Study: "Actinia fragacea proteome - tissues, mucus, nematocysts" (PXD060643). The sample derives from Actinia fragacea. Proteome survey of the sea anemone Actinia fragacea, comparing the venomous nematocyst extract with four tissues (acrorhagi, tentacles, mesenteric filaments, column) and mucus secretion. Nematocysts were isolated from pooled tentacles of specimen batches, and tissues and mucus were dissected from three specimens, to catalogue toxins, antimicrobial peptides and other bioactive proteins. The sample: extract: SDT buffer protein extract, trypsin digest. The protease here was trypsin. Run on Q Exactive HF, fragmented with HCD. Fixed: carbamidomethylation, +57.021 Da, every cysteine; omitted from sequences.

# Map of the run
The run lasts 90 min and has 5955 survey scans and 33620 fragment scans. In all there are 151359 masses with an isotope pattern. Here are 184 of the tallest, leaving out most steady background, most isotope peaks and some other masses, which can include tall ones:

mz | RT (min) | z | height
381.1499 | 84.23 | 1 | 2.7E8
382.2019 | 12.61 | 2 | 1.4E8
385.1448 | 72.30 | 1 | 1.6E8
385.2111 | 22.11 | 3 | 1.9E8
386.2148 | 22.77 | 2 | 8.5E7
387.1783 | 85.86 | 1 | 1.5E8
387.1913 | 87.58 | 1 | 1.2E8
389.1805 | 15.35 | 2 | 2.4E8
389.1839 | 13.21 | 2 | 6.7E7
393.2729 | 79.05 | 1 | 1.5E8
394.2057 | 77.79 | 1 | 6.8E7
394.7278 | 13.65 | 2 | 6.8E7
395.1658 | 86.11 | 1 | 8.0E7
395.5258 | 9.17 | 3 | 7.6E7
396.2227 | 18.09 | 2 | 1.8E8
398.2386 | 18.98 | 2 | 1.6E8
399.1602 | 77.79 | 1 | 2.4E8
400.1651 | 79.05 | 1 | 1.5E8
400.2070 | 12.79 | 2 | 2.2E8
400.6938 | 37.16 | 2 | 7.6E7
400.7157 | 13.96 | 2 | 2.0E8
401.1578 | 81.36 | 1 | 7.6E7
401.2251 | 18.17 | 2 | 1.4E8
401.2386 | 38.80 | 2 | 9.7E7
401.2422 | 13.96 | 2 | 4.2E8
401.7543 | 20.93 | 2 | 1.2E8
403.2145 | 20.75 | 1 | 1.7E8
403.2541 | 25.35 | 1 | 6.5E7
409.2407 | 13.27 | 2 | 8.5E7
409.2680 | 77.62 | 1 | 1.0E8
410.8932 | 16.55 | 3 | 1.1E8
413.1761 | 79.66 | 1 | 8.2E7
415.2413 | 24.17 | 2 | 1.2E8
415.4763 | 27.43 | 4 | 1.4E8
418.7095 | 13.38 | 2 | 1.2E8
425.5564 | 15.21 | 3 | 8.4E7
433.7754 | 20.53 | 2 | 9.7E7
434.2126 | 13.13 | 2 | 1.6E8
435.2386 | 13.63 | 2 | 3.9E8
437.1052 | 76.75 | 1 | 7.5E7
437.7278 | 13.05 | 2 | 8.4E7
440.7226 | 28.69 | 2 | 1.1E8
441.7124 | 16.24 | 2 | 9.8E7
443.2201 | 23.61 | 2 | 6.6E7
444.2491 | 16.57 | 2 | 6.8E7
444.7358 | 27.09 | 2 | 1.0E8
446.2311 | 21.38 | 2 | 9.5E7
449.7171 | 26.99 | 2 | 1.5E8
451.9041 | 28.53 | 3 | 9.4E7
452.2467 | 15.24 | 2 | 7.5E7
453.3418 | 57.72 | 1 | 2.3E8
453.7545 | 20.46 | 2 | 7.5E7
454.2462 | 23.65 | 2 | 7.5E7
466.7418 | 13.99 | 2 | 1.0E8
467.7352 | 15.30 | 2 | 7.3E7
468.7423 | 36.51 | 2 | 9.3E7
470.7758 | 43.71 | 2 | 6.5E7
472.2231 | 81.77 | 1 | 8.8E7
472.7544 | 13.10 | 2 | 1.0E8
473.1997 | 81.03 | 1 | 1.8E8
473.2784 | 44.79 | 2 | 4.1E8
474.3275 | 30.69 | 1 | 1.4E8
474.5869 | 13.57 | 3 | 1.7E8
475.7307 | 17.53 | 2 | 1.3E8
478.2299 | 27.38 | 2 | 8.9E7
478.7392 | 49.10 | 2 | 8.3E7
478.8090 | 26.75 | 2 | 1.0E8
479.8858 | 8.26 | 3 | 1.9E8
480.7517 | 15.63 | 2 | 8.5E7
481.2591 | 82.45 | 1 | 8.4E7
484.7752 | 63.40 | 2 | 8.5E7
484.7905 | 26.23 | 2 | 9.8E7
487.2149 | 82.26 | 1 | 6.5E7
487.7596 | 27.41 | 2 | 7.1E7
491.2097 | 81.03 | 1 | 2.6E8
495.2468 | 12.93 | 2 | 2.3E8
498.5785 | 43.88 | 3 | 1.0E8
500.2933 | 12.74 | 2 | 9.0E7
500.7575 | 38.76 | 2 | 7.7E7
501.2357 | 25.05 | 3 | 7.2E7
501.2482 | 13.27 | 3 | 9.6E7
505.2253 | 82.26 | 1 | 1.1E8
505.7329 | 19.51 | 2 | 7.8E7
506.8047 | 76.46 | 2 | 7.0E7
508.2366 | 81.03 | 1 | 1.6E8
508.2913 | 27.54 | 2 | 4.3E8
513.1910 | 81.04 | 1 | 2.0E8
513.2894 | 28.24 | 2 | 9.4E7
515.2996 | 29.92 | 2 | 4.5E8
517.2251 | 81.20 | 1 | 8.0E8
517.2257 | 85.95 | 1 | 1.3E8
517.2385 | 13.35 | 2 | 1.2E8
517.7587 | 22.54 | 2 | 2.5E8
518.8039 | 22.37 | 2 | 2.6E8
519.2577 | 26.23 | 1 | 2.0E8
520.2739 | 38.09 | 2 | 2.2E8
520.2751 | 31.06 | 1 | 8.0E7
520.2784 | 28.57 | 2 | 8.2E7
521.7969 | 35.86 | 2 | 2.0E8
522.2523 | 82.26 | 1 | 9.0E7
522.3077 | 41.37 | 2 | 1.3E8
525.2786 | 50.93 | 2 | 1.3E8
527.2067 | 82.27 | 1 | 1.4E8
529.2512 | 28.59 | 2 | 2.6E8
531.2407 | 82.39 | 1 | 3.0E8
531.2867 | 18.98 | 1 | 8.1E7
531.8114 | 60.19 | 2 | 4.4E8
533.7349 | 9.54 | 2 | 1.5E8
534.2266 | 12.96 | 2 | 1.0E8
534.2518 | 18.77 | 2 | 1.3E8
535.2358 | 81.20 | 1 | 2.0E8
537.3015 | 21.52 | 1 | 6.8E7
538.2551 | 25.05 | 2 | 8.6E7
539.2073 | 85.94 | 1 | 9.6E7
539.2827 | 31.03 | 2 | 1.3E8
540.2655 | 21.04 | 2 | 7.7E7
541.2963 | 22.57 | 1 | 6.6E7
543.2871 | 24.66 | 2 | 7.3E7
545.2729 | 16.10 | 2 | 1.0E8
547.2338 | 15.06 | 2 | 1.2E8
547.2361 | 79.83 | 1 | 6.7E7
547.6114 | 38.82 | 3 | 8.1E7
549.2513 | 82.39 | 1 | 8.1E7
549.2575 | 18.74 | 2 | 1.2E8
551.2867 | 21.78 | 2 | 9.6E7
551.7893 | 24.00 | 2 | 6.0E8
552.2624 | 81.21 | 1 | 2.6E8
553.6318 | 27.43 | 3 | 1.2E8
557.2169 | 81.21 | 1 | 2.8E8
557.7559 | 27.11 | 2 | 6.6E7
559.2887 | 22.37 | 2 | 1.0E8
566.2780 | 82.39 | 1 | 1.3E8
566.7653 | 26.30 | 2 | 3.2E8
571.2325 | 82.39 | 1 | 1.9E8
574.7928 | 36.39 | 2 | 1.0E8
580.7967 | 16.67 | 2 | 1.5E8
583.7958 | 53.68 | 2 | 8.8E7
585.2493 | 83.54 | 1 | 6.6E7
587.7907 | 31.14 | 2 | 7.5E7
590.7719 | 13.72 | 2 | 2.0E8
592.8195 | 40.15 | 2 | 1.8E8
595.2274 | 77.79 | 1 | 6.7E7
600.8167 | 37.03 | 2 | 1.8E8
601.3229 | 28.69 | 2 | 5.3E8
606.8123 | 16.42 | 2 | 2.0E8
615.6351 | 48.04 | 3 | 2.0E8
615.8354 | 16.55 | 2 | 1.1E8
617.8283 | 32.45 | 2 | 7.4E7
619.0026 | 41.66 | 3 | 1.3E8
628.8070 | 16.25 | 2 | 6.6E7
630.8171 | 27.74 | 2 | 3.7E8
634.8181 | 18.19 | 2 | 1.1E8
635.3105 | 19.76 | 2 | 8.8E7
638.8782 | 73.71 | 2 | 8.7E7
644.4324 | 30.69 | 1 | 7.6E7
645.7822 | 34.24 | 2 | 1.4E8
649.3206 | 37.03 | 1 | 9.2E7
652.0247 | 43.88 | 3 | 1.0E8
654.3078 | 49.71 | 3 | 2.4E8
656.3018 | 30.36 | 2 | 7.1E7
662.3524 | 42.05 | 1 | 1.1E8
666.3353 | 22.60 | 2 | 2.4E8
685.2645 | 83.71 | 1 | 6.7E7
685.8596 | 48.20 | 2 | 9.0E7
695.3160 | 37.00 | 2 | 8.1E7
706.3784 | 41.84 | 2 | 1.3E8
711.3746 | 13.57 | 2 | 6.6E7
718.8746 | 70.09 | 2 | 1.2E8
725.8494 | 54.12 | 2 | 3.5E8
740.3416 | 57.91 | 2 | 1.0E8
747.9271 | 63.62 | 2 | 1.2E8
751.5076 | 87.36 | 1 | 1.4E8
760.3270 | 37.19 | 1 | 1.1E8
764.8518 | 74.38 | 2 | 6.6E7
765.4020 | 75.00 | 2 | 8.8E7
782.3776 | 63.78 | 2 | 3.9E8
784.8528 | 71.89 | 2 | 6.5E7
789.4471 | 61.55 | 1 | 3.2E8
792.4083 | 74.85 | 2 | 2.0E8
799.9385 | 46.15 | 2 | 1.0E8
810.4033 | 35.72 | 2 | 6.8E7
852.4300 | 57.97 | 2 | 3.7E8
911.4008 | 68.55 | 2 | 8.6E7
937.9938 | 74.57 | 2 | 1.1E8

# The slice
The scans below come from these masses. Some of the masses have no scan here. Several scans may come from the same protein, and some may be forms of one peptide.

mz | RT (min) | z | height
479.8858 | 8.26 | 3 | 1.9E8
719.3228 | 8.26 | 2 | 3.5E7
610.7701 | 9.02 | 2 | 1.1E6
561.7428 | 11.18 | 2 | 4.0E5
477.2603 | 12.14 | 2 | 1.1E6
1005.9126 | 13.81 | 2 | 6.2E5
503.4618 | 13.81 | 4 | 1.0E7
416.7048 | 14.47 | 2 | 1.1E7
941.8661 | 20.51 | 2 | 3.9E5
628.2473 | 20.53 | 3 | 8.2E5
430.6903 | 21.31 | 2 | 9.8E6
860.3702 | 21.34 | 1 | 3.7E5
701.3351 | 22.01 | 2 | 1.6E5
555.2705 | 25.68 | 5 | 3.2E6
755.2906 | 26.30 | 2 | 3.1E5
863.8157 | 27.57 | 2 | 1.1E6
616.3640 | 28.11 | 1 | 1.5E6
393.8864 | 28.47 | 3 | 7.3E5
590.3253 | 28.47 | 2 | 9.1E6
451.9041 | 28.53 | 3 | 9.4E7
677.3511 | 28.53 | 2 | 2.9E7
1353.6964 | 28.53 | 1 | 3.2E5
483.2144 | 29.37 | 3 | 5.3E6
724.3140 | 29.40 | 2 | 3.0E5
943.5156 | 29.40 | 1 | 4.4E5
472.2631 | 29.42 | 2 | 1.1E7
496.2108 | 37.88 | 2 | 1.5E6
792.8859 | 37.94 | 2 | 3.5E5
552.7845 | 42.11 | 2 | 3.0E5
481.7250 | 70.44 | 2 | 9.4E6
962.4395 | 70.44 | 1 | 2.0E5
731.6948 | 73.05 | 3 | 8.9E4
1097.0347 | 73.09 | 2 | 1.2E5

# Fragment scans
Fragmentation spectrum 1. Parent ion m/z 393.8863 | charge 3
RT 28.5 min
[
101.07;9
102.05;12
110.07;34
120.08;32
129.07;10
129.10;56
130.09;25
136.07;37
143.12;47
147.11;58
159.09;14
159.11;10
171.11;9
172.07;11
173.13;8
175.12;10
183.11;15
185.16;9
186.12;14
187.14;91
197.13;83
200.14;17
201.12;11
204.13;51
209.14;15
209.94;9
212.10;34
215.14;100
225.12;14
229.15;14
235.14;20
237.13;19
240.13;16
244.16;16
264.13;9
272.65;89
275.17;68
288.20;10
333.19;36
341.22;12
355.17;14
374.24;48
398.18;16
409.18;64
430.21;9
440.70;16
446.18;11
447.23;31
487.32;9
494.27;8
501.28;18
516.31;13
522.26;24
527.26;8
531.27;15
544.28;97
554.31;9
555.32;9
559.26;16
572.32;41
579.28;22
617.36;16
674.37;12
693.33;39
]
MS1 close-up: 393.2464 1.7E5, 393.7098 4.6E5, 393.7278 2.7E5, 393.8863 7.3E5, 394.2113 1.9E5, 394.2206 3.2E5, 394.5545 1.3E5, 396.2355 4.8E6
Peak identities: 147.11 (y1 +K) | 204.13 (y2 +G) | 275.17 (y3 +A) | 374.24 (y4 +V) | 487.32 (y5 +I) | 244.16 (y5++) | 237.13 (b2 +HV) | 409.18 (b4 +GD) | 522.26 (b5 +L) | 579.28 (b6 +G) | 693.33 (b7 +N) | 129.10 (y1-H2O) | 130.09 (y1-NH3) | 186.12 (y2-H2O) | 209.14 (a2) | 494.27 (a5) | 341.22 (internal-IVAG) | 110.07 (immonium H)
Putative peptide: HVGDLGNIVAGK (confidence 99%)
From: Superoxide dismutase [Cu-Zn] (LOC116305326, A0A6P8IYQ1, Actinia tenebrosa)

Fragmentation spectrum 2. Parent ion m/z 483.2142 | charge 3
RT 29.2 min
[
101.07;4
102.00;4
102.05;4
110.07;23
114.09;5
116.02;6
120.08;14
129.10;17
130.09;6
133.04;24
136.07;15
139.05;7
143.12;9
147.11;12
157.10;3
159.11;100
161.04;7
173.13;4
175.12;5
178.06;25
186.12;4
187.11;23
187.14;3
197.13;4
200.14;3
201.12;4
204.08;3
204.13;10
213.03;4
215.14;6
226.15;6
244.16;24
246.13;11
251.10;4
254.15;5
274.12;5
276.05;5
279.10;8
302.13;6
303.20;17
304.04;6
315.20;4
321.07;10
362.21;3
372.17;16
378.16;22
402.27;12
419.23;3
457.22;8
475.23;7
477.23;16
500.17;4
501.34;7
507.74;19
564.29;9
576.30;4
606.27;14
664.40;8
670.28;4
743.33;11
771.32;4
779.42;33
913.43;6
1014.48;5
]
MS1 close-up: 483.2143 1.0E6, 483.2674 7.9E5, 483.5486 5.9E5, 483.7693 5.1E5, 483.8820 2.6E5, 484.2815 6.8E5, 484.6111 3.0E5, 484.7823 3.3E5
Peak identities: 147.11 (y1 +K) | 244.16 (y2 +P) | 315.20 (y3 +A) | 475.23 (y4 +C) | 606.27 (y5 +M) | 743.33 (y6 +H) | 372.17 (y6++) | 913.43 (y8 +GL) | 457.22 (y8++) | 1014.48 (y9 +T) | 507.74 (y9++) | 564.29 (y10++ +L) | 321.07 (b2 +CC) | 129.10 (y1-H2O) | 130.09 (y1-NH3) | 226.15 (y2-H2O) | 133.04 (a1) | 500.17 (internal-HMCA) | 110.07 (immonium H)
Putative peptide: CCLTGLHMCAPK (confidence 99%)
From: Uncharacterized protein LOC116296194 (LOC116296194, A0A6P8HUF2, Actinia tenebrosa)

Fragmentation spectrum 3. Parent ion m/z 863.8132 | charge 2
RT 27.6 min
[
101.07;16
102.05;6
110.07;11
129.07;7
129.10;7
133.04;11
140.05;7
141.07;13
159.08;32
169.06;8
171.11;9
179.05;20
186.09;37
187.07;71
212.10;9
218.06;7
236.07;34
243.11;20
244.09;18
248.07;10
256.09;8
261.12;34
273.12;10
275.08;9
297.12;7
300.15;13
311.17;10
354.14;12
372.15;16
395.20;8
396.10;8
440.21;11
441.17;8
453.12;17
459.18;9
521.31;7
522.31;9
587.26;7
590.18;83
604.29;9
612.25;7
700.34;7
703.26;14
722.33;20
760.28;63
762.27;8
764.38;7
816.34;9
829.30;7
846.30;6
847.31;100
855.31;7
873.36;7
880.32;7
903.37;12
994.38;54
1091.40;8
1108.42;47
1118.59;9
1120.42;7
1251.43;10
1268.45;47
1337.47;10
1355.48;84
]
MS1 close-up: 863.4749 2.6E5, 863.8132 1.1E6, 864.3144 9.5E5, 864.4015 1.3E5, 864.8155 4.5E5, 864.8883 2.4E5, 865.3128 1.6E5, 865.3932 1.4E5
Peak identities: 179.05 (y1 +C) | 236.07 (y2 +G) | 396.10 (y3 +C) | 453.12 (y4 +G) | 590.18 (y5 +H) | 703.26 (y6 +L) | 760.28 (y7 +G) | 847.31 (y8 +S) | 994.38 (y9 +F) | 1108.42 (y10 +N) | 1268.45 (y11 +C) | 1355.48 (y12 +S) | 187.07 (b2 +GE) | 244.09 (b3 +G) | 372.15 (b4 +Q) | 459.18 (b5 +S) | 880.32 (b8 +CNF) | 218.06 (y2-H2O) | 829.30 (y8-H2O) | 1091.40 (y10-NH3) | 1251.43 (y11-NH3) | 1337.47 (y12-H2O) | 762.27 (y14-NH3++) | 169.06 (b2-H2O) | 354.14 (b4-H2O) | 441.17 (b5-H2O) | 1120.42 (b11-NH3) | 159.08 (a2) | 855.31 (p-NH3++) | 171.11 (internal-GL) | 186.09 (internal-GQ) | 248.07 (internal-SC) | 273.12 (internal-GQS) | 275.08 (internal-CN) | 395.20 (internal-SGLH) | 101.07 (immonium Q) | 102.05 (immonium E) | 110.07 (immonium H) | 133.04 (immonium C(cam))
Putative peptide: GEGQSCNFSGLHGCGC (confidence 90%)
From: Uncharacterized protein LOC116296194 (LOC116296194, A0A6P8HUF2, Actinia tenebrosa)

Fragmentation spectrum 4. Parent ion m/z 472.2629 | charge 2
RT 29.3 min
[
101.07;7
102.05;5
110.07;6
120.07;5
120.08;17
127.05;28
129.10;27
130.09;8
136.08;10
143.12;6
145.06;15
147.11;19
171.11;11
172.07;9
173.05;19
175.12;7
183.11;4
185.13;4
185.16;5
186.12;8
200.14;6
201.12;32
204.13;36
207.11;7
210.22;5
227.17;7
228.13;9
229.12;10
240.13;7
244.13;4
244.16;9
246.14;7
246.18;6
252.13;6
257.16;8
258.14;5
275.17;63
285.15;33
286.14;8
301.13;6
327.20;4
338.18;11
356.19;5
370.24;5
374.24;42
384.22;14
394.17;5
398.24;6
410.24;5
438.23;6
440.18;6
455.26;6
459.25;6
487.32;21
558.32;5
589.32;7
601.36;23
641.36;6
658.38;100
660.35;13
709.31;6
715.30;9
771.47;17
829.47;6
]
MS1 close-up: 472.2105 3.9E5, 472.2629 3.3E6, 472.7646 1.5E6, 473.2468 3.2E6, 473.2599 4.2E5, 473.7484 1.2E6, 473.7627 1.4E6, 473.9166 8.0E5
Compared with scan 1, this peptide measures about 236.13 Da lighter. The peaks in common include scan 1's y1, y2, y3, y4, y5 and y5++. Shifted by that mass: scan 1's b4 to 173.05 (b2 here), b5 to 286.14 (b3 here).
Peak identities: 147.11 (y1 +K) | 204.13 (y2 +G) | 275.17 (y3 +A) | 374.24 (y4 +V) | 487.32 (y5 +I) | 244.16 (y5++) | 601.36 (y6 +N) | 658.38 (y7 +G) | 771.47 (y8 +L) | 173.05 (b2 +GD) | 286.14 (b3 +L) | 129.10 (y1-H2O) | 130.09 (y1-NH3) | 186.12 (y2-H2O) | 257.16 (y3-H2O) | 641.36 (y7-NH3) | 440.18 (b5-NH3) | 145.06 (a2) | 258.14 (a3) | 143.12 (internal-LG-CO) | 171.11 (internal-LG) | 172.07 (internal-GN) | 200.14 (internal-NI-CO) | 201.12 (internal-DL-CO) | 228.13 (internal-NI) | 229.12 (internal-DL) | 285.15 (internal-LGN) | 327.20 (internal-NIV) | 384.22 (internal-GNIV) | 398.24 (internal-LGNI)
Putative peptide: GDLGNIVAGK (confidence 99%)
From: Superoxide dismutase [Cu-Zn] (LOC116305326, A0A6P8IYQ1, Actinia tenebrosa)

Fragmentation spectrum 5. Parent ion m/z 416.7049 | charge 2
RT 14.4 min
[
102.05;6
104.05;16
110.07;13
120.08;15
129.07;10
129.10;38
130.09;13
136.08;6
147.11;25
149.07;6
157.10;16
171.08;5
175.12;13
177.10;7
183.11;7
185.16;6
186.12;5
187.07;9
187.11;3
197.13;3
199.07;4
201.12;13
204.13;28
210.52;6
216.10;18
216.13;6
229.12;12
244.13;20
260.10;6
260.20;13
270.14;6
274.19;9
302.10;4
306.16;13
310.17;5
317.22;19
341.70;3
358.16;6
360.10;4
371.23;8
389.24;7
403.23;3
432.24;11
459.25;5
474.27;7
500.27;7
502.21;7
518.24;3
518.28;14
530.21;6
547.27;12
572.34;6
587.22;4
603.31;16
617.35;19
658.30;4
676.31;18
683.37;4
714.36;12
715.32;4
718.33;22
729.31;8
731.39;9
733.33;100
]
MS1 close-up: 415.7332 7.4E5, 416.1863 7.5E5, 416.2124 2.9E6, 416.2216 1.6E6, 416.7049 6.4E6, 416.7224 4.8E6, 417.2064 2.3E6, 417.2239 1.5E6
Peak identities: 147.11 (y1 +K) | 204.13 (y2 +G) | 317.22 (y3 +L) | 432.24 (y4 +D) | 547.27 (y5 +D) | 676.31 (y6 +E) | 733.33 (y7 +G) | 157.10 (b2 +VG) | 130.09 (y1-NH3) | 186.12 (y2-H2O) | 187.11 (y2-NH3) | 658.30 (y6-H2O) | 715.32 (y7-H2O) | 129.10 (a2) | 302.10 (internal-GED) | 360.10 (internal-EDD) | 102.05 (immonium E)
Putative peptide: VGEDDLGK (confidence 99%)
From: Superoxide dismutase [Cu-Zn] (LOC116305326, A0A6P8IYQ1, Actinia tenebrosa)

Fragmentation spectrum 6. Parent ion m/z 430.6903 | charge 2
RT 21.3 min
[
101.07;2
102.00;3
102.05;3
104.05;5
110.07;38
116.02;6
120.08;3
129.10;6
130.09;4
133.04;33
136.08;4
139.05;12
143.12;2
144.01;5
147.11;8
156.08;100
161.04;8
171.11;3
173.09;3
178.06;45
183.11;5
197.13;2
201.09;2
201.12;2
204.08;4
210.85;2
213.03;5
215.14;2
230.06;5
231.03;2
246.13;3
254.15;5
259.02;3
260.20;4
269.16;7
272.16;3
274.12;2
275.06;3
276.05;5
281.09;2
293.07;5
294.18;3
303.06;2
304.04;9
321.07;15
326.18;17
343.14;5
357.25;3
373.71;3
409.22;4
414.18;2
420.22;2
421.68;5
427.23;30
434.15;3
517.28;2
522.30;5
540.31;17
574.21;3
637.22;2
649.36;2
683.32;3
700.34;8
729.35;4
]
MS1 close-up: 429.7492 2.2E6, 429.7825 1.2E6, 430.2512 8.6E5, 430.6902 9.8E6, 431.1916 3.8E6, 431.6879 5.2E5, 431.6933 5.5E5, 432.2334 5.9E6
Compared with scan 2, this peptide measures about 587.25 Da lighter. Recurring here: that scan's b2. Moved by the same mass: scan 2's y6 to 156.08 (y1 here), y8 to 326.18 (y3 here), y9 to 427.23 (y4 here).
Peak identities: 156.08 (y1 +H) | 269.16 (y2 +L) | 326.18 (y3 +G) | 427.23 (y4 +T) | 540.31 (y5 +L) | 700.34 (y6 +C) | 321.07 (b2 +CC) | 434.15 (b3 +L) | 409.22 (y4-H2O) | 522.30 (y5-H2O) | 303.06 (b2-H2O) | 574.21 (b5-H2O) | 133.04 (a1) | 293.07 (a2) | 421.68 (p-H2O++) | 143.12 (internal-GL-CO) | 171.11 (internal-GL) | 197.13 (internal-LT-H2O) | 215.14 (internal-LT) | 246.13 (internal-CL-CO) | 254.15 (internal-LTG-H2O) | 272.16 (internal-LTG) | 274.12 (internal-CL) | 110.07 (immonium H)
Putative peptide: CCLTGLH (confidence 99%)
From: Uncharacterized protein LOC116296194 (LOC116296194, A0A6P8HUF2, Actinia tenebrosa)

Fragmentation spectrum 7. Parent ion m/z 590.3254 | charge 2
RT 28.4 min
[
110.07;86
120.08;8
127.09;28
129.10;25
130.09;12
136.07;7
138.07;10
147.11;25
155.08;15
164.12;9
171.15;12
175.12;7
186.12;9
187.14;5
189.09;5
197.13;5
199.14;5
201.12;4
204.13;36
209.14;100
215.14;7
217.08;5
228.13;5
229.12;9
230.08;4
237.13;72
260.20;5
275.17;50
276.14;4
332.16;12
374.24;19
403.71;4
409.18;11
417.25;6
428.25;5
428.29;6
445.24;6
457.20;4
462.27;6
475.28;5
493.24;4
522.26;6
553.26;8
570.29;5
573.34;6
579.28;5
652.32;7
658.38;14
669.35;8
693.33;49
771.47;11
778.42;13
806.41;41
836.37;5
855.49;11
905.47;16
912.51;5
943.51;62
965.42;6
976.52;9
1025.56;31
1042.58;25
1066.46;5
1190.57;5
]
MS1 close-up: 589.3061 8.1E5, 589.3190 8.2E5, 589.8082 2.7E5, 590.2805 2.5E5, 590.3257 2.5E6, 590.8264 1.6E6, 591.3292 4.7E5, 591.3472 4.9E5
Same neutral mass as scan 1, in a different charge state and at about the same time. Shared peaks include that scan's b4, b5, b6, b7, y1, y2, y3 and y4.
Peak identities: 147.11 (y1 +K) | 204.13 (y2 +G) | 275.17 (y3 +A) | 374.24 (y4 +V) | 658.38 (y7 +GNI) | 771.47 (y8 +L) | 943.51 (y10 +GD) | 1042.58 (y11 +V) | 237.13 (b2 +HV) | 409.18 (b4 +GD) | 522.26 (b5 +L) | 579.28 (b6 +G) | 693.33 (b7 +N) | 806.41 (b8 +I) | 403.71 (b8++) | 905.47 (b9 +V) | 976.52 (b10 +A) | 129.10 (y1-H2O) | 130.09 (y1-NH3) | 186.12 (y2-H2O) | 1025.56 (y11-NH3) | 276.14 (b3-H2O) | 209.14 (a2) | 778.42 (a8) | 201.12 (internal-DL-CO) | 228.13 (internal-NI) | 229.12 (internal-DL) | 110.07 (immonium H)
Putative peptide: HVGDLGNIVAGK (confidence 99%)
From: Superoxide dismutase [Cu-Zn] (LOC116305326, A0A6P8IYQ1, Actinia tenebrosa)

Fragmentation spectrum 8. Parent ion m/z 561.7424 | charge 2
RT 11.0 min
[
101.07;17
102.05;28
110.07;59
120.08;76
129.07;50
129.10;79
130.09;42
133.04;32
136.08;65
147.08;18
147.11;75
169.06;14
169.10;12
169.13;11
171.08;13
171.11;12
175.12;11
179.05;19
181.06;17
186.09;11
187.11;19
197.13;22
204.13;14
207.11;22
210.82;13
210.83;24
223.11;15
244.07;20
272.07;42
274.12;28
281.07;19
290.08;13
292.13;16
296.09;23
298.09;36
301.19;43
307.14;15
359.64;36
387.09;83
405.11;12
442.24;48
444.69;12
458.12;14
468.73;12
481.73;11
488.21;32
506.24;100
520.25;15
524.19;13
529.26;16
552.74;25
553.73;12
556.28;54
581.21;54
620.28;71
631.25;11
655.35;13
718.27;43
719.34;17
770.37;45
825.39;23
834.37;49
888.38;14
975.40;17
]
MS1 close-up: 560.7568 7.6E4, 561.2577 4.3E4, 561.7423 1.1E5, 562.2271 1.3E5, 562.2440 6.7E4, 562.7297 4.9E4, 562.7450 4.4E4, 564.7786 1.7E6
Peak identities: 147.11 (y1 +K) | 307.14 (y2 +C) | 524.19 (y4 +CG) | 581.21 (y5 +G) | 718.27 (y6 +H) | 359.64 (y6++) | 888.38 (y8 +GL) | 444.69 (y8++) | 975.40 (y9 +S) | 488.21 (y9++) | 292.13 (b3 +FSG) | 129.10 (y1-H2O) | 130.09 (y1-NH3) | 274.12 (b3-H2O) | 207.11 (a2) | 552.74 (p-H2O++) | 110.07 (immonium H) | 120.08 (immonium F) | 133.04 (immonium C(cam))
Putative peptide: FSGLHGCGCK (confidence 99%)
From: Uncharacterized protein LOC116296194 (LOC116296194, A0A6P8HUF2, Actinia tenebrosa)

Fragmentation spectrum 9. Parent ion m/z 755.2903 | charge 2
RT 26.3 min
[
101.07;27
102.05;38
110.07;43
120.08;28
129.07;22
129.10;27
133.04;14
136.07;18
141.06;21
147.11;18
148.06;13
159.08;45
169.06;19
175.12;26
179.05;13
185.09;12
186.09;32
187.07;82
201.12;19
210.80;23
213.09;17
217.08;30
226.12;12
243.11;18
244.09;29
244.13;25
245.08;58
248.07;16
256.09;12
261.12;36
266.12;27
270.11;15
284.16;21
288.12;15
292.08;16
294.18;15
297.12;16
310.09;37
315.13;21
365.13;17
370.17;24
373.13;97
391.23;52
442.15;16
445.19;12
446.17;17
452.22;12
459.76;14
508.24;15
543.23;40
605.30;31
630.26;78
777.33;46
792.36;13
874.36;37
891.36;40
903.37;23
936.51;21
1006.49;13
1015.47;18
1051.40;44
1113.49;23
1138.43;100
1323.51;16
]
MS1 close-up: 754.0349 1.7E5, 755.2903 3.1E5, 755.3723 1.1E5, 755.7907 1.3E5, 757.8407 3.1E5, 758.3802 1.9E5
Relative to scan 3, the neutral mass is about 217.05 Da lighter. Recurring here: that scan's b2, b3 and y1. Moved by the same mass: scan 3's y5 to 373.13 (y3 here), y7 to 543.23 (y5 here), y8 to 630.26 (y6 here), y9 to 777.33 (y7 here), y10 to 891.36 (y8 here).
Peak identities: 179.05 (y1 +C) | 373.13 (y3 +HG) | 543.23 (y5 +GL) | 630.26 (y6 +S) | 777.33 (y7 +F) | 891.36 (y8 +N) | 1051.40 (y9 +C) | 1138.43 (y10 +S) | 1323.51 (y12 +GQ) | 187.07 (b2 +GE) | 244.09 (b3 +G) | 169.06 (b2-H2O) | 442.15 (b5-NH3) | 159.08 (a2) | 186.09 (internal-GQ) | 248.07 (internal-SC) | 297.12 (internal-EGQ-H2O) | 315.13 (internal-EGQ) | 101.07 (immonium Q) | 102.05 (immonium E) | 110.07 (immonium H) | 120.08 (immonium F) | 133.04 (immonium C(cam))
Putative peptide: GEGQSCNFSGLHGC (confidence 99%)
From: Uncharacterized protein LOC116296194 (LOC116296194, A0A6P8HUF2, Actinia tenebrosa)

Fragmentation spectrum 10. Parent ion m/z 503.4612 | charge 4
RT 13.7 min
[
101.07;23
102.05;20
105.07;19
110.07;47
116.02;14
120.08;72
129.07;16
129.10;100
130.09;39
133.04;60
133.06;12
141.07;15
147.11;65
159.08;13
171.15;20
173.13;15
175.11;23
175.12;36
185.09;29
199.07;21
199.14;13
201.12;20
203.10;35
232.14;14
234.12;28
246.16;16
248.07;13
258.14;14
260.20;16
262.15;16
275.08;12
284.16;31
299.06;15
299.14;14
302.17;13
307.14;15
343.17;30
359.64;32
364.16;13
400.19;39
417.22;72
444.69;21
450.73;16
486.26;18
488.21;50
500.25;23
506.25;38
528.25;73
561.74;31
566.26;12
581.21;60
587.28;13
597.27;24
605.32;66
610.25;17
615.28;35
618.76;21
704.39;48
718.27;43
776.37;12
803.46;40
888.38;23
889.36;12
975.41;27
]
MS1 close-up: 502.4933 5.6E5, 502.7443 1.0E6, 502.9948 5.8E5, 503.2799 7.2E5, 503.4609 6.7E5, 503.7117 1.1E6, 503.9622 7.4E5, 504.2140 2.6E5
Relative to scan 8, the neutral mass is about 888.35 Da heavier. The peaks in common include scan 8's y2, y5, y6, y6++, y8, y8++, y9 and y9++.
Peak identities: 147.11 (y1 +K) | 307.14 (y2 +C) | 364.16 (y3 +G) | 581.21 (y5 +GC) | 718.27 (y6 +H) | 359.64 (y6++) | 888.38 (y8 +GL) | 444.69 (y8++) | 975.41 (y9 +S) | 488.21 (y9++) | 561.74 (y10++ +F) | 618.76 (y11++ +N) | 343.17 (b3 +RGE) | 400.19 (b4 +G) | 528.25 (b5 +Q) | 615.28 (b6 +S) | 129.10 (y1-H2O) | 130.09 (y1-NH3) | 610.25 (y11-NH3++) | 597.27 (b6-H2O) | 299.14 (b6-H2O++) | 500.25 (a5) | 587.28 (a6) | 248.07 (internal-SC) | 258.14 (internal-SGL) | 275.08 (internal-CN) | 101.07 (immonium Q) | 102.05 (immonium E) | 110.07 (immonium H) | 120.08 (immonium F) | 133.04 (immonium C(cam))
Putative peptide: RGEGQSCNFSGLHGCGCK (confidence 99%)
From: Uncharacterized protein LOC116296194 (LOC116296194, A0A6P8HUF2, Actinia tenebrosa)

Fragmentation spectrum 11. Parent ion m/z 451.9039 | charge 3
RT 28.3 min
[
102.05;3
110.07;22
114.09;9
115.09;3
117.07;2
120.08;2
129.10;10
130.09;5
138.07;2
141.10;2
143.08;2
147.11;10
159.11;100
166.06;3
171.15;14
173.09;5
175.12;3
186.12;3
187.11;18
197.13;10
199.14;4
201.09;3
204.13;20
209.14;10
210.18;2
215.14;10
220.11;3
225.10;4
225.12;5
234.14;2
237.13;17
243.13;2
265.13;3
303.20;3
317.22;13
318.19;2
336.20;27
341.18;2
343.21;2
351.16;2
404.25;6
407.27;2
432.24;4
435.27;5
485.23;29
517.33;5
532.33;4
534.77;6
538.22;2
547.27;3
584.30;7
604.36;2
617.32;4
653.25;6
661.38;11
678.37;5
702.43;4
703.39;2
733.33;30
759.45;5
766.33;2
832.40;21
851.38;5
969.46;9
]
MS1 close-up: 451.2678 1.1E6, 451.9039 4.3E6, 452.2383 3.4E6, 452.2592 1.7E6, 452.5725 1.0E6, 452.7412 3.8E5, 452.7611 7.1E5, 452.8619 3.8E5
Relative to scan 5, the neutral mass is about 521.29 Da heavier. Shared peaks include scan 5's y1, y2, y3, y4, y5 and y7.
Peak identities: 147.11 (y1 +K) | 204.13 (y2 +G) | 317.22 (y3 +L) | 159.11 (y3++) | 432.24 (y4 +D) | 547.27 (y5 +D) | 733.33 (y7 +GE) | 832.40 (y8 +V) | 969.46 (y9 +H) | 485.23 (y9++) | 534.77 (y10++ +V) | 584.30 (y11++ +V) | 187.11 (b2 +SV) | 129.10 (y1-H2O) | 130.09 (y1-NH3) | 186.12 (y2-H2O) | 171.15 (internal-VV-CO) | 199.14 (internal-VV) | 209.14 (internal-VH-CO) | 237.13 (internal-VH) | 336.20 (internal-VVH) | 435.27 (internal-VVVH) | 102.05 (immonium E) | 110.07 (immonium H)
Putative peptide: SVVVHVGEDDLGK (confidence 99%)
From: Superoxide dismutase [Cu-Zn] (LOC116305326, A0A6P8IYQ1, Actinia tenebrosa)

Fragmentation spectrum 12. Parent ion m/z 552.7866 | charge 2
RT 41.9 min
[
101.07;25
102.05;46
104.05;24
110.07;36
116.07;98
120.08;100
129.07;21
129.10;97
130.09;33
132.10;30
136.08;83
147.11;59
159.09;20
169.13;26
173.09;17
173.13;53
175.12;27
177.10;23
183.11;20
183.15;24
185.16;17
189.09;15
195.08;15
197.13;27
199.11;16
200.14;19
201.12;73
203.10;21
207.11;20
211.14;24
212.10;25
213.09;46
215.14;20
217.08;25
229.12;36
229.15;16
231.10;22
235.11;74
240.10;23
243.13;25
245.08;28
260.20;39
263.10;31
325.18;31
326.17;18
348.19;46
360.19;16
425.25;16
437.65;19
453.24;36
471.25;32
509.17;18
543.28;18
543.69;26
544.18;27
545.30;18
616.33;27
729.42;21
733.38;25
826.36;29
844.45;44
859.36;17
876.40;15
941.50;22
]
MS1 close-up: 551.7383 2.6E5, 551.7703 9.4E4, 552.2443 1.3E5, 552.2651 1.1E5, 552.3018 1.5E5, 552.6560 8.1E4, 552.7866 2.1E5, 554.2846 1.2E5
Peak identities: 175.12 (y1 +R) | 545.30 (y4 +EQL) | 616.33 (y5 +A) | 729.42 (y6 +L) | 844.45 (y7 +D) | 941.50 (y8 +P) | 471.25 (y8++) | 101.07 (immonium Q) | 102.05 (immonium E) | 136.08 (immonium Y)
Putative peptide: YPDLAEQLR (confidence 90%)
From: Nuclear pore complex protein Nup155 (LOC116301691, A0A6P8IIY0, Actinia tenebrosa)

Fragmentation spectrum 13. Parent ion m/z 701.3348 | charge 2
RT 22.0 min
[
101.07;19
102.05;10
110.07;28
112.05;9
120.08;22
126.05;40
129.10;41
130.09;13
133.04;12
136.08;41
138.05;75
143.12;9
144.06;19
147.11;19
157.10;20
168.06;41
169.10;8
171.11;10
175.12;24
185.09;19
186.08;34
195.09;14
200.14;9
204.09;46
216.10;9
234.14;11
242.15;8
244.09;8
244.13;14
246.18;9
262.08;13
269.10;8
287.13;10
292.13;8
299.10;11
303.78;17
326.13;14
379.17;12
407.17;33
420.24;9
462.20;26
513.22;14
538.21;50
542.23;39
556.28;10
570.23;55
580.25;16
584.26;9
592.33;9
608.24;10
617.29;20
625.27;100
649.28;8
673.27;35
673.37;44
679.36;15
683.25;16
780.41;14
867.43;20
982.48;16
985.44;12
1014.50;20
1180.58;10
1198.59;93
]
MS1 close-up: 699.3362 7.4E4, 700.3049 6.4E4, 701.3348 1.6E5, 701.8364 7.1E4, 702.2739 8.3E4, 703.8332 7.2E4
Peak identities: 147.11 (y1 +K) | 234.14 (y2 +S) | 420.24 (y4 +SV) | 592.33 (y6 +TA) | 679.36 (y7 +S) | 780.41 (y8 +T) | 867.43 (y9 +S) | 1014.50 (y10 +F) | 556.28 (y11++ +P) | 185.09 (b2 +SP) | 129.10 (y1-H2O) | 130.09 (y1-NH3) | 157.10 (a2) | 138.05 (ox HexNAc fragment) | 144.06 (ox HexNAc fragment) | 168.06 (ox HexNAc-2H2O) | 186.08 (ox HexNAc-H2O) | 204.09 (ox HexNAc) | 1198.59 (Y0) | 120.08 (immonium F)
Putative peptide: SPFSTSTASVSK with O-linked sugar of composition HexNAc1 (+203.079 Da); the site is not settled (confidence 90%)
From: CTTNBP2 N-terminal-like protein (LOC116293813, A0A6P8HPY5, Actinia tenebrosa)

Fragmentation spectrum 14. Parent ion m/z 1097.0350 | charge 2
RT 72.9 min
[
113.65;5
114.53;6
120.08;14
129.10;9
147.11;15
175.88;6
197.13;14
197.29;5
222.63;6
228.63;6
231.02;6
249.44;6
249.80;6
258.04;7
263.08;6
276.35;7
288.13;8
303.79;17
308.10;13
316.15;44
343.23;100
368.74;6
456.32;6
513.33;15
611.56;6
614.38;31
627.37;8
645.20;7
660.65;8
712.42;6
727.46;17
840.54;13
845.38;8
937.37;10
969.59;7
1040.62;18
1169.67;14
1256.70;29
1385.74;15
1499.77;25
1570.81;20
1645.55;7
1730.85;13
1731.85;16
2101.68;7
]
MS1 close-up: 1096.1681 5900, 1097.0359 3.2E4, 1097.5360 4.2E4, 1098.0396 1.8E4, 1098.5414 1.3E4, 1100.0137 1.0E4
Peak identities: 147.11 (y1 +K) | 343.23 (y3 +PV) | 456.32 (y4 +I) | 513.33 (y5 +G) | 614.38 (y6 +T) | 727.46 (y7 +L) | 840.54 (y8 +L) | 969.59 (y9 +E) | 1040.62 (y10 +A) | 1169.67 (y11 +E) | 1256.70 (y12 +S) | 1385.74 (y13 +E) | 1499.77 (y14 +N) | 1570.81 (y15 +A) | 1730.85 (y16 +C) | 316.15 (b3 +SDI) | 937.37 (b8) | 129.10 (y1-H2O) | 197.13 (internal-PV) | 308.10 (internal-FC) | 120.08 (immonium F) | 1731.85 (y16 isotope)
Putative peptide: SDIFCANESEAELLTGIPVK (confidence 99%)
From: Ribokinase (LOC116291087, A0A6P8HC99, Actinia tenebrosa)

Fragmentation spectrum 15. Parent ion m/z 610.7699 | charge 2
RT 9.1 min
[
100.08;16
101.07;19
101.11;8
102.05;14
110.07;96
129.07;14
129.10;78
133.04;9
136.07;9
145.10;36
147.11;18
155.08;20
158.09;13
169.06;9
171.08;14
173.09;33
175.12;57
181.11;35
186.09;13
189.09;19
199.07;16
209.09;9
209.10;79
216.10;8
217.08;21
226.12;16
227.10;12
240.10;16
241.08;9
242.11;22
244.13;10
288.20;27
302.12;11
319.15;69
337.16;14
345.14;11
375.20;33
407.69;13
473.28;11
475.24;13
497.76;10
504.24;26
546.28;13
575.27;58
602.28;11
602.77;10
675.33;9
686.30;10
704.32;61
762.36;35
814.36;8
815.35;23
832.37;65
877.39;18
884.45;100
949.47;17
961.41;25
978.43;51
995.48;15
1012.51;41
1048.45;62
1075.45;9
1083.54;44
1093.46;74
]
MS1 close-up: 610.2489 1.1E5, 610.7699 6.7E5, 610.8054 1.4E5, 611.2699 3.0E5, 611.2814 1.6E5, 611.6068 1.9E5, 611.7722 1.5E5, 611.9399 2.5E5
Peak identities: 175.12 (y1 +R) | 375.20 (y3 +AE) | 504.24 (y4 +E) | 575.27 (y5 +A) | 704.32 (y6 +E) | 832.37 (y7 +Q) | 961.41 (y8 +E) | 1048.45 (y9 +S) | 173.09 (b2 +AT) | 158.09 (y1-NH3) | 686.30 (y6-H2O) | 814.36 (y7-H2O) | 815.35 (y7-NH3) | 407.69 (y7-H2O++) | 155.08 (b2-H2O) | 242.11 (b3-H2O) | 145.10 (a2) | 345.14 (internal-SEQ) | 101.07 (immonium Q) | 102.05 (immonium E)
Putative peptide: ATSEQEAEAER (confidence 99%)
From: E1 ubiquitin-activating enzyme (LOC116294644, A0A6P8HP33, Actinia tenebrosa)

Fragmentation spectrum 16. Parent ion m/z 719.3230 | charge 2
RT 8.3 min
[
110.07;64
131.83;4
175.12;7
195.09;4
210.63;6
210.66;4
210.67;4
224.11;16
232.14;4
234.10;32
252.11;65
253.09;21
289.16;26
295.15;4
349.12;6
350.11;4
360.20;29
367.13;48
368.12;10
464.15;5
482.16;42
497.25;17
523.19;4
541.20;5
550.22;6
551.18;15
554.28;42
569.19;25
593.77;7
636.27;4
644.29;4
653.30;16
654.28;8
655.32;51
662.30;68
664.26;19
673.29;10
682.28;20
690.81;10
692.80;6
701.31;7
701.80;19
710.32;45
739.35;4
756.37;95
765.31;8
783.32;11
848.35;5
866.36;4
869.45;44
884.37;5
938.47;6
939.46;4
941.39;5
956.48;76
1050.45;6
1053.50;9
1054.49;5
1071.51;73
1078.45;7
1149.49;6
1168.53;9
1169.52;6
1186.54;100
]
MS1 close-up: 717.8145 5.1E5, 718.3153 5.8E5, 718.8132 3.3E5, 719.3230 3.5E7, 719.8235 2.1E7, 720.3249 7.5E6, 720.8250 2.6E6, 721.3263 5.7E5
Peak identities: 175.12 (y1 +R) | 232.14 (y2 +G) | 289.16 (y3 +G) | 360.20 (y4 +A) | 497.25 (y5 +H) | 554.28 (y6 +G) | 655.32 (y7 +T) | 756.37 (y8 +T) | 869.45 (y9 +L) | 956.48 (y10 +S) | 1071.51 (y11 +D) | 1186.54 (y12 +D) | 593.77 (y12++) | 662.30 (y13++ +H) | 690.81 (y14++ +G) | 252.11 (b3 +GGH) | 367.13 (b4 +D) | 482.16 (b5 +D) | 569.19 (b6 +S) | 682.28 (b7 +L) | 783.32 (b8 +T) | 884.37 (b9 +T) | 941.39 (b10 +G) | 1078.45 (b11 +H) | 1149.49 (b12 +A) | 739.35 (y8-NH3) | 938.47 (y10-H2O) | 939.46 (y10-NH3) | 1053.50 (y11-H2O) | 1054.49 (y11-NH3) | 1168.53 (y12-H2O) | 1169.52 (y12-NH3) | 653.30 (y13-H2O++) | 234.10 (b3-H2O) | 349.12 (b4-H2O) | 464.15 (b5-H2O) | 551.18 (b6-H2O) | 664.26 (b7-H2O) | 765.31 (b8-H2O) | 866.36 (b9-H2O) | 224.11 (a3) | 541.20 (a6) | 654.28 (a7) | 1050.45 (a11) | 710.32 (p-H2O++) | 195.09 (internal-GH) | 253.09 (internal-HD) | 368.12 (internal-HDD) | 110.07 (immonium H)
Putative peptide: GGHDDSLTTGHAGGR (confidence 99%)
From: Superoxide dismutase [Cu-Zn] (LOC116305326, A0A6P8IYQ1, Actinia tenebrosa)

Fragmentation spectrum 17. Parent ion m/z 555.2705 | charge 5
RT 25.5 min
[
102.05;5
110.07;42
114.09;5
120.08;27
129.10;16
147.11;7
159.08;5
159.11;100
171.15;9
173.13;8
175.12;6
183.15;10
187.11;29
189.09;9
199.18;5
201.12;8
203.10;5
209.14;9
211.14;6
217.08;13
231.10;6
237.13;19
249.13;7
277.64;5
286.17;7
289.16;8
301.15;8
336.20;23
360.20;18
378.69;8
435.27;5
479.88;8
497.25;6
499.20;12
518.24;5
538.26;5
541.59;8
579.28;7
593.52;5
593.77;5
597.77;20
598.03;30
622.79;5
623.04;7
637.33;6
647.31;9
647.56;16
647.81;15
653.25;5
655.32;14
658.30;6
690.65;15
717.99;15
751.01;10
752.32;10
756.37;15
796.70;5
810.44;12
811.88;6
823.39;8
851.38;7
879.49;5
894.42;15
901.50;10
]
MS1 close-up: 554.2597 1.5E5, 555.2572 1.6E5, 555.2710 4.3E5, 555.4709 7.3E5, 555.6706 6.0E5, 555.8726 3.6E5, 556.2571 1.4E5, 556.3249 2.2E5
Relative to scan 16, this peptide measures about 1334.68 Da heavier. The peaks in common include scan 16's y1, y3, y4, y5, y7, y8 and y12++.
Peak identities: 175.12 (y1 +R) | 289.16 (y3 +GG) | 360.20 (y4 +A) | 497.25 (y5 +H) | 249.13 (y5++) | 277.64 (y6++ +G) | 655.32 (y7 +T) | 756.37 (y8 +T) | 378.69 (y8++) | 593.77 (y12++) | 479.88 (y15+++ +GGH) | 811.88 (y17++ +GK) | 541.59 (y17+++) | 579.28 (y18+++ +L) | 717.99 (y22+++) | 751.01 (y23+++ +V) | 796.70 (y24+++ +H) | 187.11 (b2 +SV) | 286.17 (b3 +V) | 159.11 (a2) | 159.08 (internal-TG) | 173.13 (internal-SL-CO) | 201.12 (internal-SL) | 203.10 (internal-TT) | 209.14 (internal-VH-CO) | 237.13 (internal-VH) | 336.20 (internal-VVH) | 435.27 (internal-VVVH) | 102.05 (immonium E) | 110.07 (immonium H)
Putative peptide: SVVVHVGEDDLGKGGHDDSLTTGHAGGR (confidence 99%)
From: Superoxide dismutase [Cu-Zn] (LOC116305326, A0A6P8IYQ1, Actinia tenebrosa)

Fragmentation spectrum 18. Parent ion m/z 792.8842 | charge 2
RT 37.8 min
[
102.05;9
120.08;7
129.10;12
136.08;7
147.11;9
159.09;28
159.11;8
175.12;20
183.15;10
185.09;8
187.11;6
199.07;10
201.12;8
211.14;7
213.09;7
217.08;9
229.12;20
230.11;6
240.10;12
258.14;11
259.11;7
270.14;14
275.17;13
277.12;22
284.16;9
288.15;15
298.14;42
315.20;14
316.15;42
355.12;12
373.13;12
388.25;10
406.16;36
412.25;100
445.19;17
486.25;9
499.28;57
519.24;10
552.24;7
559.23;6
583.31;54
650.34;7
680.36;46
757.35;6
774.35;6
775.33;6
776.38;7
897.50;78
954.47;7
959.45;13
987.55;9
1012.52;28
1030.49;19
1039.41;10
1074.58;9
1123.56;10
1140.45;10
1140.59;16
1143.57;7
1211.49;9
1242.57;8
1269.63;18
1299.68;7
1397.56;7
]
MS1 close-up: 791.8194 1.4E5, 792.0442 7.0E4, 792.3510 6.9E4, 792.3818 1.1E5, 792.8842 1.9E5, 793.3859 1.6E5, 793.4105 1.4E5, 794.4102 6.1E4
Peak identities: 147.11 (y1 +K) | 315.20 (y3 +PA) | 412.25 (y4 +P) | 499.28 (y5 +S) | 897.50 (y9) | 1012.52 (y10 +D) | 1140.59 (y11 +Q) | 1269.63 (y12 +E) | 217.08 (b2 +(+42.01)-SS) | 316.15 (b3 +V) | 445.19 (b4 +E) | 129.10 (y1-H2O) | 201.12 (y2-NH3) | 1123.56 (y11-NH3) | 199.07 (b2-H2O) | 298.14 (b3-H2O) | 102.05 (a1) | 288.15 (a3) | 159.11 (internal-SV-CO) | 185.09 (internal-PS) | 187.11 (internal-SV) | 213.09 (internal-DP) | 229.12 (internal-VE) | 486.25 (internal-PSTIS) | 583.31 (internal-PSTISP)
Putative peptide: (+42.01)-SSVEQDPSTISPPAK (confidence 90%)
From: E1 ubiquitin-activating enzyme (LOC116294644, A0A6P8HP33, Actinia tenebrosa)

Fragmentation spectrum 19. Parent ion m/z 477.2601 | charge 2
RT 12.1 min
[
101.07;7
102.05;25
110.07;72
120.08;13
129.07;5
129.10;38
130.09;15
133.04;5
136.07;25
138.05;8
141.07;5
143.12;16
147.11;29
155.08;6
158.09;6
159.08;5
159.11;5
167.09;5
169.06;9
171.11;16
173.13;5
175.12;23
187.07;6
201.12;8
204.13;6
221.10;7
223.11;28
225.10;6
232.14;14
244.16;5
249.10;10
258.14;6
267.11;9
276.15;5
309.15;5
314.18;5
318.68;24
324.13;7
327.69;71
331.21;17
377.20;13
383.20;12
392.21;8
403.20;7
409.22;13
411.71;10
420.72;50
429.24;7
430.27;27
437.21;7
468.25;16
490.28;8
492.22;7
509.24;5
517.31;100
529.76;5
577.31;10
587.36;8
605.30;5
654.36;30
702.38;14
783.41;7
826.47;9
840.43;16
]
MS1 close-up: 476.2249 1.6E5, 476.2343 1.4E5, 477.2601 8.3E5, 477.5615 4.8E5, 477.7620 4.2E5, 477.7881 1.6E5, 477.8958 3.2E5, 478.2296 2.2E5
Peak identities: 175.12 (y1 +R) | 232.14 (y2 +G) | 331.21 (y3 +V) | 430.27 (y4 +V) | 517.31 (y5 +S) | 654.36 (y6 +H) | 327.69 (y6++) | 783.41 (y7 +E) | 392.21 (y7++) | 840.43 (y8 +G) | 420.72 (y8++) | 171.11 (b2 +LG) | 437.21 (b4 +EH) | 158.09 (y1-NH3) | 314.18 (y3-NH3) | 318.68 (y6-H2O++) | 383.20 (y7-H2O++) | 411.71 (y8-H2O++) | 605.30 (b6-H2O) | 143.12 (a2) | 409.22 (a4) | 468.25 (p-H2O++) | 159.08 (internal-GE-CO) | 169.06 (internal-GE-H2O) | 187.07 (internal-GE) | 225.10 (internal-HS) | 249.10 (internal-EH-H2O) | 267.11 (internal-EH) | 324.13 (internal-GEH) | 102.05 (immonium E) | 110.07 (immonium H)
Putative peptide: LGEHSVVGR (confidence 99%)
From: Superoxide dismutase [Cu-Zn] (LOC116305326, A0A6P8IYQ1, Actinia tenebrosa)

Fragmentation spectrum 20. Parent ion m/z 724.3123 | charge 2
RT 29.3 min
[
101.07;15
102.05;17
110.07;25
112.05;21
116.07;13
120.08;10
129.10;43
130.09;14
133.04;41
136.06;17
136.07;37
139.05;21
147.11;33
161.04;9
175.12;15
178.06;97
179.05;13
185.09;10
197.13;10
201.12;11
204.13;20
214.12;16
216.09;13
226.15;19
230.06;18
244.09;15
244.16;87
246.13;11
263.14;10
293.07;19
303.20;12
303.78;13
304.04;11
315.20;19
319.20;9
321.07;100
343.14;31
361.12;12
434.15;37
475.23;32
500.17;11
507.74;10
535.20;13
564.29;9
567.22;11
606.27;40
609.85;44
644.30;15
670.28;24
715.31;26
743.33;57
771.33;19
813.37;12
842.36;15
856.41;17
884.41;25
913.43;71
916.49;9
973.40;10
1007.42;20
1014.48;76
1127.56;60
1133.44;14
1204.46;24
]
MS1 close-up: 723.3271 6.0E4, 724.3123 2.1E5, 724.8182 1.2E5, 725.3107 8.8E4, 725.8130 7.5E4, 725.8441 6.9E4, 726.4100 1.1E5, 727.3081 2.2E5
The same neutral mass as scan 2, in a different charge state and at about the same time. The peaks in common include that scan's y3, y4, y5, y6, y8, y9, y9++ and y10++.
Peak identities: 147.11 (y1 +K) | 244.16 (y2 +P) | 315.20 (y3 +A) | 475.23 (y4 +C) | 606.27 (y5 +M) | 743.33 (y6 +H) | 856.41 (y7 +L) | 913.43 (y8 +G) | 1014.48 (y9 +T) | 507.74 (y9++) | 1127.56 (y10 +L) | 564.29 (y10++) | 644.30 (y11++ +C) | 321.07 (b2 +CC) | 434.15 (b3 +L) | 535.20 (b4 +T) | 842.36 (b7 +GLH) | 973.40 (b8 +M) | 1133.44 (b9 +C) | 567.22 (b9++) | 1204.46 (b10 +A) | 129.10 (y1-H2O) | 130.09 (y1-NH3) | 226.15 (y2-H2O) | 133.04 (a1) | 293.07 (a2) | 715.31 (p-H2O++) | 500.17 (internal-HMCA) | 110.07 (immonium H)
Putative peptide: CCLTGLHMCAPK (confidence 90%)
From: Uncharacterized protein LOC116296194 (LOC116296194, A0A6P8HUF2, Actinia tenebrosa)

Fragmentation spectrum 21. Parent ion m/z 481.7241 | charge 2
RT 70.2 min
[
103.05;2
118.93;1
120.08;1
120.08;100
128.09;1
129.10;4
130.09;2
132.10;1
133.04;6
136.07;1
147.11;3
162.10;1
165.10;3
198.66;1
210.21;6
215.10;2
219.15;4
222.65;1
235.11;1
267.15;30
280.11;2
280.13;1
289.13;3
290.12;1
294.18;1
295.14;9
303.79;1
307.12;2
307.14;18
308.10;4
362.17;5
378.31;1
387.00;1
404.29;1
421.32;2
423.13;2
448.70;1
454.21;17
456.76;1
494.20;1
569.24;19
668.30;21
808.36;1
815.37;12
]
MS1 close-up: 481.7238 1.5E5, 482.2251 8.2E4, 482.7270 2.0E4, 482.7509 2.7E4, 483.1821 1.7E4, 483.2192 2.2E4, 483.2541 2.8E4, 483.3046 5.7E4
Peak identities: 147.11 (y1 +K) | 307.14 (y2 +C) | 454.21 (y3 +F) | 569.24 (y4 +D) | 668.30 (y5 +V) | 815.37 (y6 +F) | 295.14 (b2 +FF) | 129.10 (y1-H2O) | 130.09 (y1-NH3) | 289.13 (y2-H2O) | 290.12 (y2-NH3) | 267.15 (a2) | 215.10 (internal-VD) | 280.11 (internal-FC-CO) | 308.10 (internal-FC) | 362.17 (internal-FVD) | 423.13 (internal-DFC) | 120.08 (immonium F) | 133.04 (immonium C(cam))
Putative peptide: FFVDFCK (confidence 99%)
From: Uncharacterized protein LOC116296194 (LOC116296194, A0A6P8HUF2, Actinia tenebrosa)

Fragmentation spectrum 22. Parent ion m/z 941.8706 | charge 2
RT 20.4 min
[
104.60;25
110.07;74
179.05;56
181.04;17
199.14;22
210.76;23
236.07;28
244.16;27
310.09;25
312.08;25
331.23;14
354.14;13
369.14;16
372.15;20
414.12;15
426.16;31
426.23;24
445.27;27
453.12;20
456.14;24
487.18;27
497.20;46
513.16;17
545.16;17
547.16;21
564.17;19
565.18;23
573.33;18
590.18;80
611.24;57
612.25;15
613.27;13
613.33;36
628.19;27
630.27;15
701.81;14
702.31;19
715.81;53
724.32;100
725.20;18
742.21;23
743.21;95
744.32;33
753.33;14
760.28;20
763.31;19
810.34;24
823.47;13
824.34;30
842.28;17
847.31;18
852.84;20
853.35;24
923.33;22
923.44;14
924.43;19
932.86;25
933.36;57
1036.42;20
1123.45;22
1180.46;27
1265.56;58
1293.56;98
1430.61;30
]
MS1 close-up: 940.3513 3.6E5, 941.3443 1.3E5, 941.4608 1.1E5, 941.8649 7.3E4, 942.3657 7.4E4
Compared with scan 10, the neutral mass is about 128.09 Da lighter. Moved by the same mass: scan 10's y2 to 179.05 (y1 here), y3 to 236.07 (y2 here), y5 to 453.12 (y4 here), y6 to 590.18 (y5 here), y8 to 760.28 (y7 here).
Peak identities: 179.05 (y1 +C) | 236.07 (y2 +G) | 453.12 (y4 +GC) | 590.18 (y5 +H) | 760.28 (y7 +GL) | 847.31 (y8 +S) | 1036.42 (b9) | 1123.45 (b10 +S) | 1180.46 (b11 +G) | 1293.56 (b12 +L) | 1430.61 (b13 +H) | 715.81 (b13++) | 744.32 (b14++ +G) | 824.34 (b15++ +C) | 852.84 (b16++ +G) | 1265.56 (a12) | 932.86 (p-H2O++) | 933.36 (p-NH3++) | 372.15 (internal-GEGQ) | 110.07 (immonium H) | 853.35 (b16++ isotope)
Putative peptide: RGEGQSCNFSGLHGCGC (confidence 99%)
From: Uncharacterized protein LOC116296194 (LOC116296194, A0A6P8HUF2, Actinia tenebrosa)

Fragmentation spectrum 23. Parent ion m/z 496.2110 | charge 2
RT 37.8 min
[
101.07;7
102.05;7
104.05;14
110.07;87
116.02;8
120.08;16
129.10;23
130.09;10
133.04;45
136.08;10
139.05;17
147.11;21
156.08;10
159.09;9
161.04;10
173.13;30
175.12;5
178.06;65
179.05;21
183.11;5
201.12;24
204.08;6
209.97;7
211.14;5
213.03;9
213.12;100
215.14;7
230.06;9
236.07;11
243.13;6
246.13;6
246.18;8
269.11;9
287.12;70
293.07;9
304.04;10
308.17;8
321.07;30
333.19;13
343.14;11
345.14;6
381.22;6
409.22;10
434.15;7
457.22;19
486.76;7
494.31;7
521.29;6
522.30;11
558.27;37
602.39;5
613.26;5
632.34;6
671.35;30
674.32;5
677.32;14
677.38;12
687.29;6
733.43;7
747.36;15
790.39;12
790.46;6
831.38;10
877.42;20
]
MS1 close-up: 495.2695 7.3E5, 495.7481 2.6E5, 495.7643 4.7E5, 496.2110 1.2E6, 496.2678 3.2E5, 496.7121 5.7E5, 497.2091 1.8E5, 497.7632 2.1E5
Compared with scan 6, this peptide measures about 131.04 Da heavier. Shared peaks include scan 6's b2 and b3. Moved by the same mass: scan 6's y1 to 287.12 (y2 here), y3 to 457.22 (y4 here), y4 to 558.27 (y5 here), y5 to 671.35 (y6 here), y6 to 831.38 (y7 here).
Peak identities: 287.12 (y2 +HM) | 457.22 (y4 +GL) | 558.27 (y5 +T) | 671.35 (y6 +L) | 831.38 (y7 +C) | 321.07 (b2 +CC) | 434.15 (b3 +L) | 269.11 (y2-H2O) | 687.29 (b6-H2O) | 133.04 (a1) | 293.07 (a2) | 308.17 (internal-GLH) | 409.22 (internal-TGLH) | 104.05 (immonium M) | 110.07 (immonium H)
Putative peptide: CCLTGLHM (confidence 99%)
From: Uncharacterized protein LOC116296194 (LOC116296194, A0A6P8HUF2, Actinia tenebrosa)

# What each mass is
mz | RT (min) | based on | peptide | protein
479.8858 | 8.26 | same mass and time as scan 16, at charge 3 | GGHDDSLTTGHAGGR | Superoxide dismutase [Cu-Zn] (A0A6P8IYQ1)
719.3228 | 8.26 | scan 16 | GGHDDSLTTGHAGGR | Superoxide dismutase [Cu-Zn] (A0A6P8IYQ1)
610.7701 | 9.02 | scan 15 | ATSEQEAEAER | E1 ubiquitin-activating enzyme (A0A6P8HP33)
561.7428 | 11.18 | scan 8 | FSGLHGCGCK | Uncharacterized protein LOC116296194 (A0A6P8HUF2)
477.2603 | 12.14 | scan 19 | LGEHSVVGR | Superoxide dismutase [Cu-Zn] (A0A6P8IYQ1)
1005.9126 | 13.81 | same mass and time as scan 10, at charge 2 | RGEGQSCNFSGLHGCGCK | Uncharacterized protein LOC116296194 (A0A6P8HUF2)
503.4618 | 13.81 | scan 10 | RGEGQSCNFSGLHGCGCK | Uncharacterized protein LOC116296194 (A0A6P8HUF2)
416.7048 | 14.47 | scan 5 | VGEDDLGK | Superoxide dismutase [Cu-Zn] (A0A6P8IYQ1)
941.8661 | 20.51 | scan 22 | RGEGQSCNFSGLHGCGC | Uncharacterized protein LOC116296194 (A0A6P8HUF2)
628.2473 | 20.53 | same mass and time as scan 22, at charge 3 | RGEGQSCNFSGLHGCGC | Uncharacterized protein LOC116296194 (A0A6P8HUF2)
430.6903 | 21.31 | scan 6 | CCLTGLH | Uncharacterized protein LOC116296194 (A0A6P8HUF2)
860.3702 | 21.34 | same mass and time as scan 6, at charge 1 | CCLTGLH | Uncharacterized protein LOC116296194 (A0A6P8HUF2)
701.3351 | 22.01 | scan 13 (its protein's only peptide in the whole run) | SPFSTSTASVSK, carrying O-linked sugar of composition HexNAc1 (+203.079 Da) at an undetermined site | CTTNBP2 N-terminal-like protein (A0A6P8HPY5) (rests on one peptide)
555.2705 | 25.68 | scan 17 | SVVVHVGEDDLGKGGHDDSLTTGHAGGR | Superoxide dismutase [Cu-Zn] (A0A6P8IYQ1)
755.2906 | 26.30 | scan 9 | GEGQSCNFSGLHGC | Uncharacterized protein LOC116296194 (A0A6P8HUF2)
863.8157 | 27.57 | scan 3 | GEGQSCNFSGLHGCGC | Uncharacterized protein LOC116296194 (A0A6P8HUF2)
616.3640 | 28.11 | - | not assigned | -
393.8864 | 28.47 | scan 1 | HVGDLGNIVAGK | Superoxide dismutase [Cu-Zn] (A0A6P8IYQ1)
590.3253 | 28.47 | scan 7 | HVGDLGNIVAGK | Superoxide dismutase [Cu-Zn] (A0A6P8IYQ1)
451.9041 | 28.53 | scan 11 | SVVVHVGEDDLGK | Superoxide dismutase [Cu-Zn] (A0A6P8IYQ1)
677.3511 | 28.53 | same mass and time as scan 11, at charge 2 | SVVVHVGEDDLGK | Superoxide dismutase [Cu-Zn] (A0A6P8IYQ1)
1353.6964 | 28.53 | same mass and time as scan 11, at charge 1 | SVVVHVGEDDLGK | Superoxide dismutase [Cu-Zn] (A0A6P8IYQ1)
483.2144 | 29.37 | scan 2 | CCLTGLHMCAPK | Uncharacterized protein LOC116296194 (A0A6P8HUF2)
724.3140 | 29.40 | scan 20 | CCLTGLHMCAPK | Uncharacterized protein LOC116296194 (A0A6P8HUF2)
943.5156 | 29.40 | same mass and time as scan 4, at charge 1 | GDLGNIVAGK | Superoxide dismutase [Cu-Zn] (A0A6P8IYQ1)
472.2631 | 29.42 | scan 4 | GDLGNIVAGK | Superoxide dismutase [Cu-Zn] (A0A6P8IYQ1)
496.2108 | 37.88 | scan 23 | CCLTGLHM | Uncharacterized protein LOC116296194 (A0A6P8HUF2)
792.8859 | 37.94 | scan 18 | (+42.01)-SSVEQDPSTISPPAK | E1 ubiquitin-activating enzyme (A0A6P8HP33)
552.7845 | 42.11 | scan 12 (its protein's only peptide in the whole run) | YPDLAEQLR | Nuclear pore complex protein Nup155 (A0A6P8IIY0) (rests on one peptide)
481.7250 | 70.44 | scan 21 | FFVDFCK | Uncharacterized protein LOC116296194 (A0A6P8HUF2)
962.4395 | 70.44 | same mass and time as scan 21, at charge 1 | FFVDFCK | Uncharacterized protein LOC116296194 (A0A6P8HUF2)
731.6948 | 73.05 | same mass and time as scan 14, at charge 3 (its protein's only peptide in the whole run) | SDIFCANESEAELLTGIPVK | Ribokinase (A0A6P8HC99) (rests on one peptide)
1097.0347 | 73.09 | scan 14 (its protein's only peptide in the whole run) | SDIFCANESEAELLTGIPVK | Ribokinase (A0A6P8HC99) (rests on one peptide)

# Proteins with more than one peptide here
- Scans 1, 4, 5, 7, 11, 16, 17 and 19: 7 peptides of Superoxide dismutase [Cu-Zn] (LOC116305326, A0A6P8IYQ1, Actinia tenebrosa). These scans cover residues 79-90 and 106-142 of its 153 residues.
- Scans 2, 3, 6, 8, 9, 10, 20, 21, 22 and 23: 9 peptides of Uncharacterized protein LOC116296194 (LOC116296194, A0A6P8HUF2, Actinia tenebrosa). These scans cover residues 24-30 and 43-72 of its 103 residues.
- Scans 15 and 18: 2 peptides of E1 ubiquitin-activating enzyme (LOC116294644, A0A6P8HP33, Actinia tenebrosa). These scans cover residues 2-16 and 811-821 of its 1063 residues.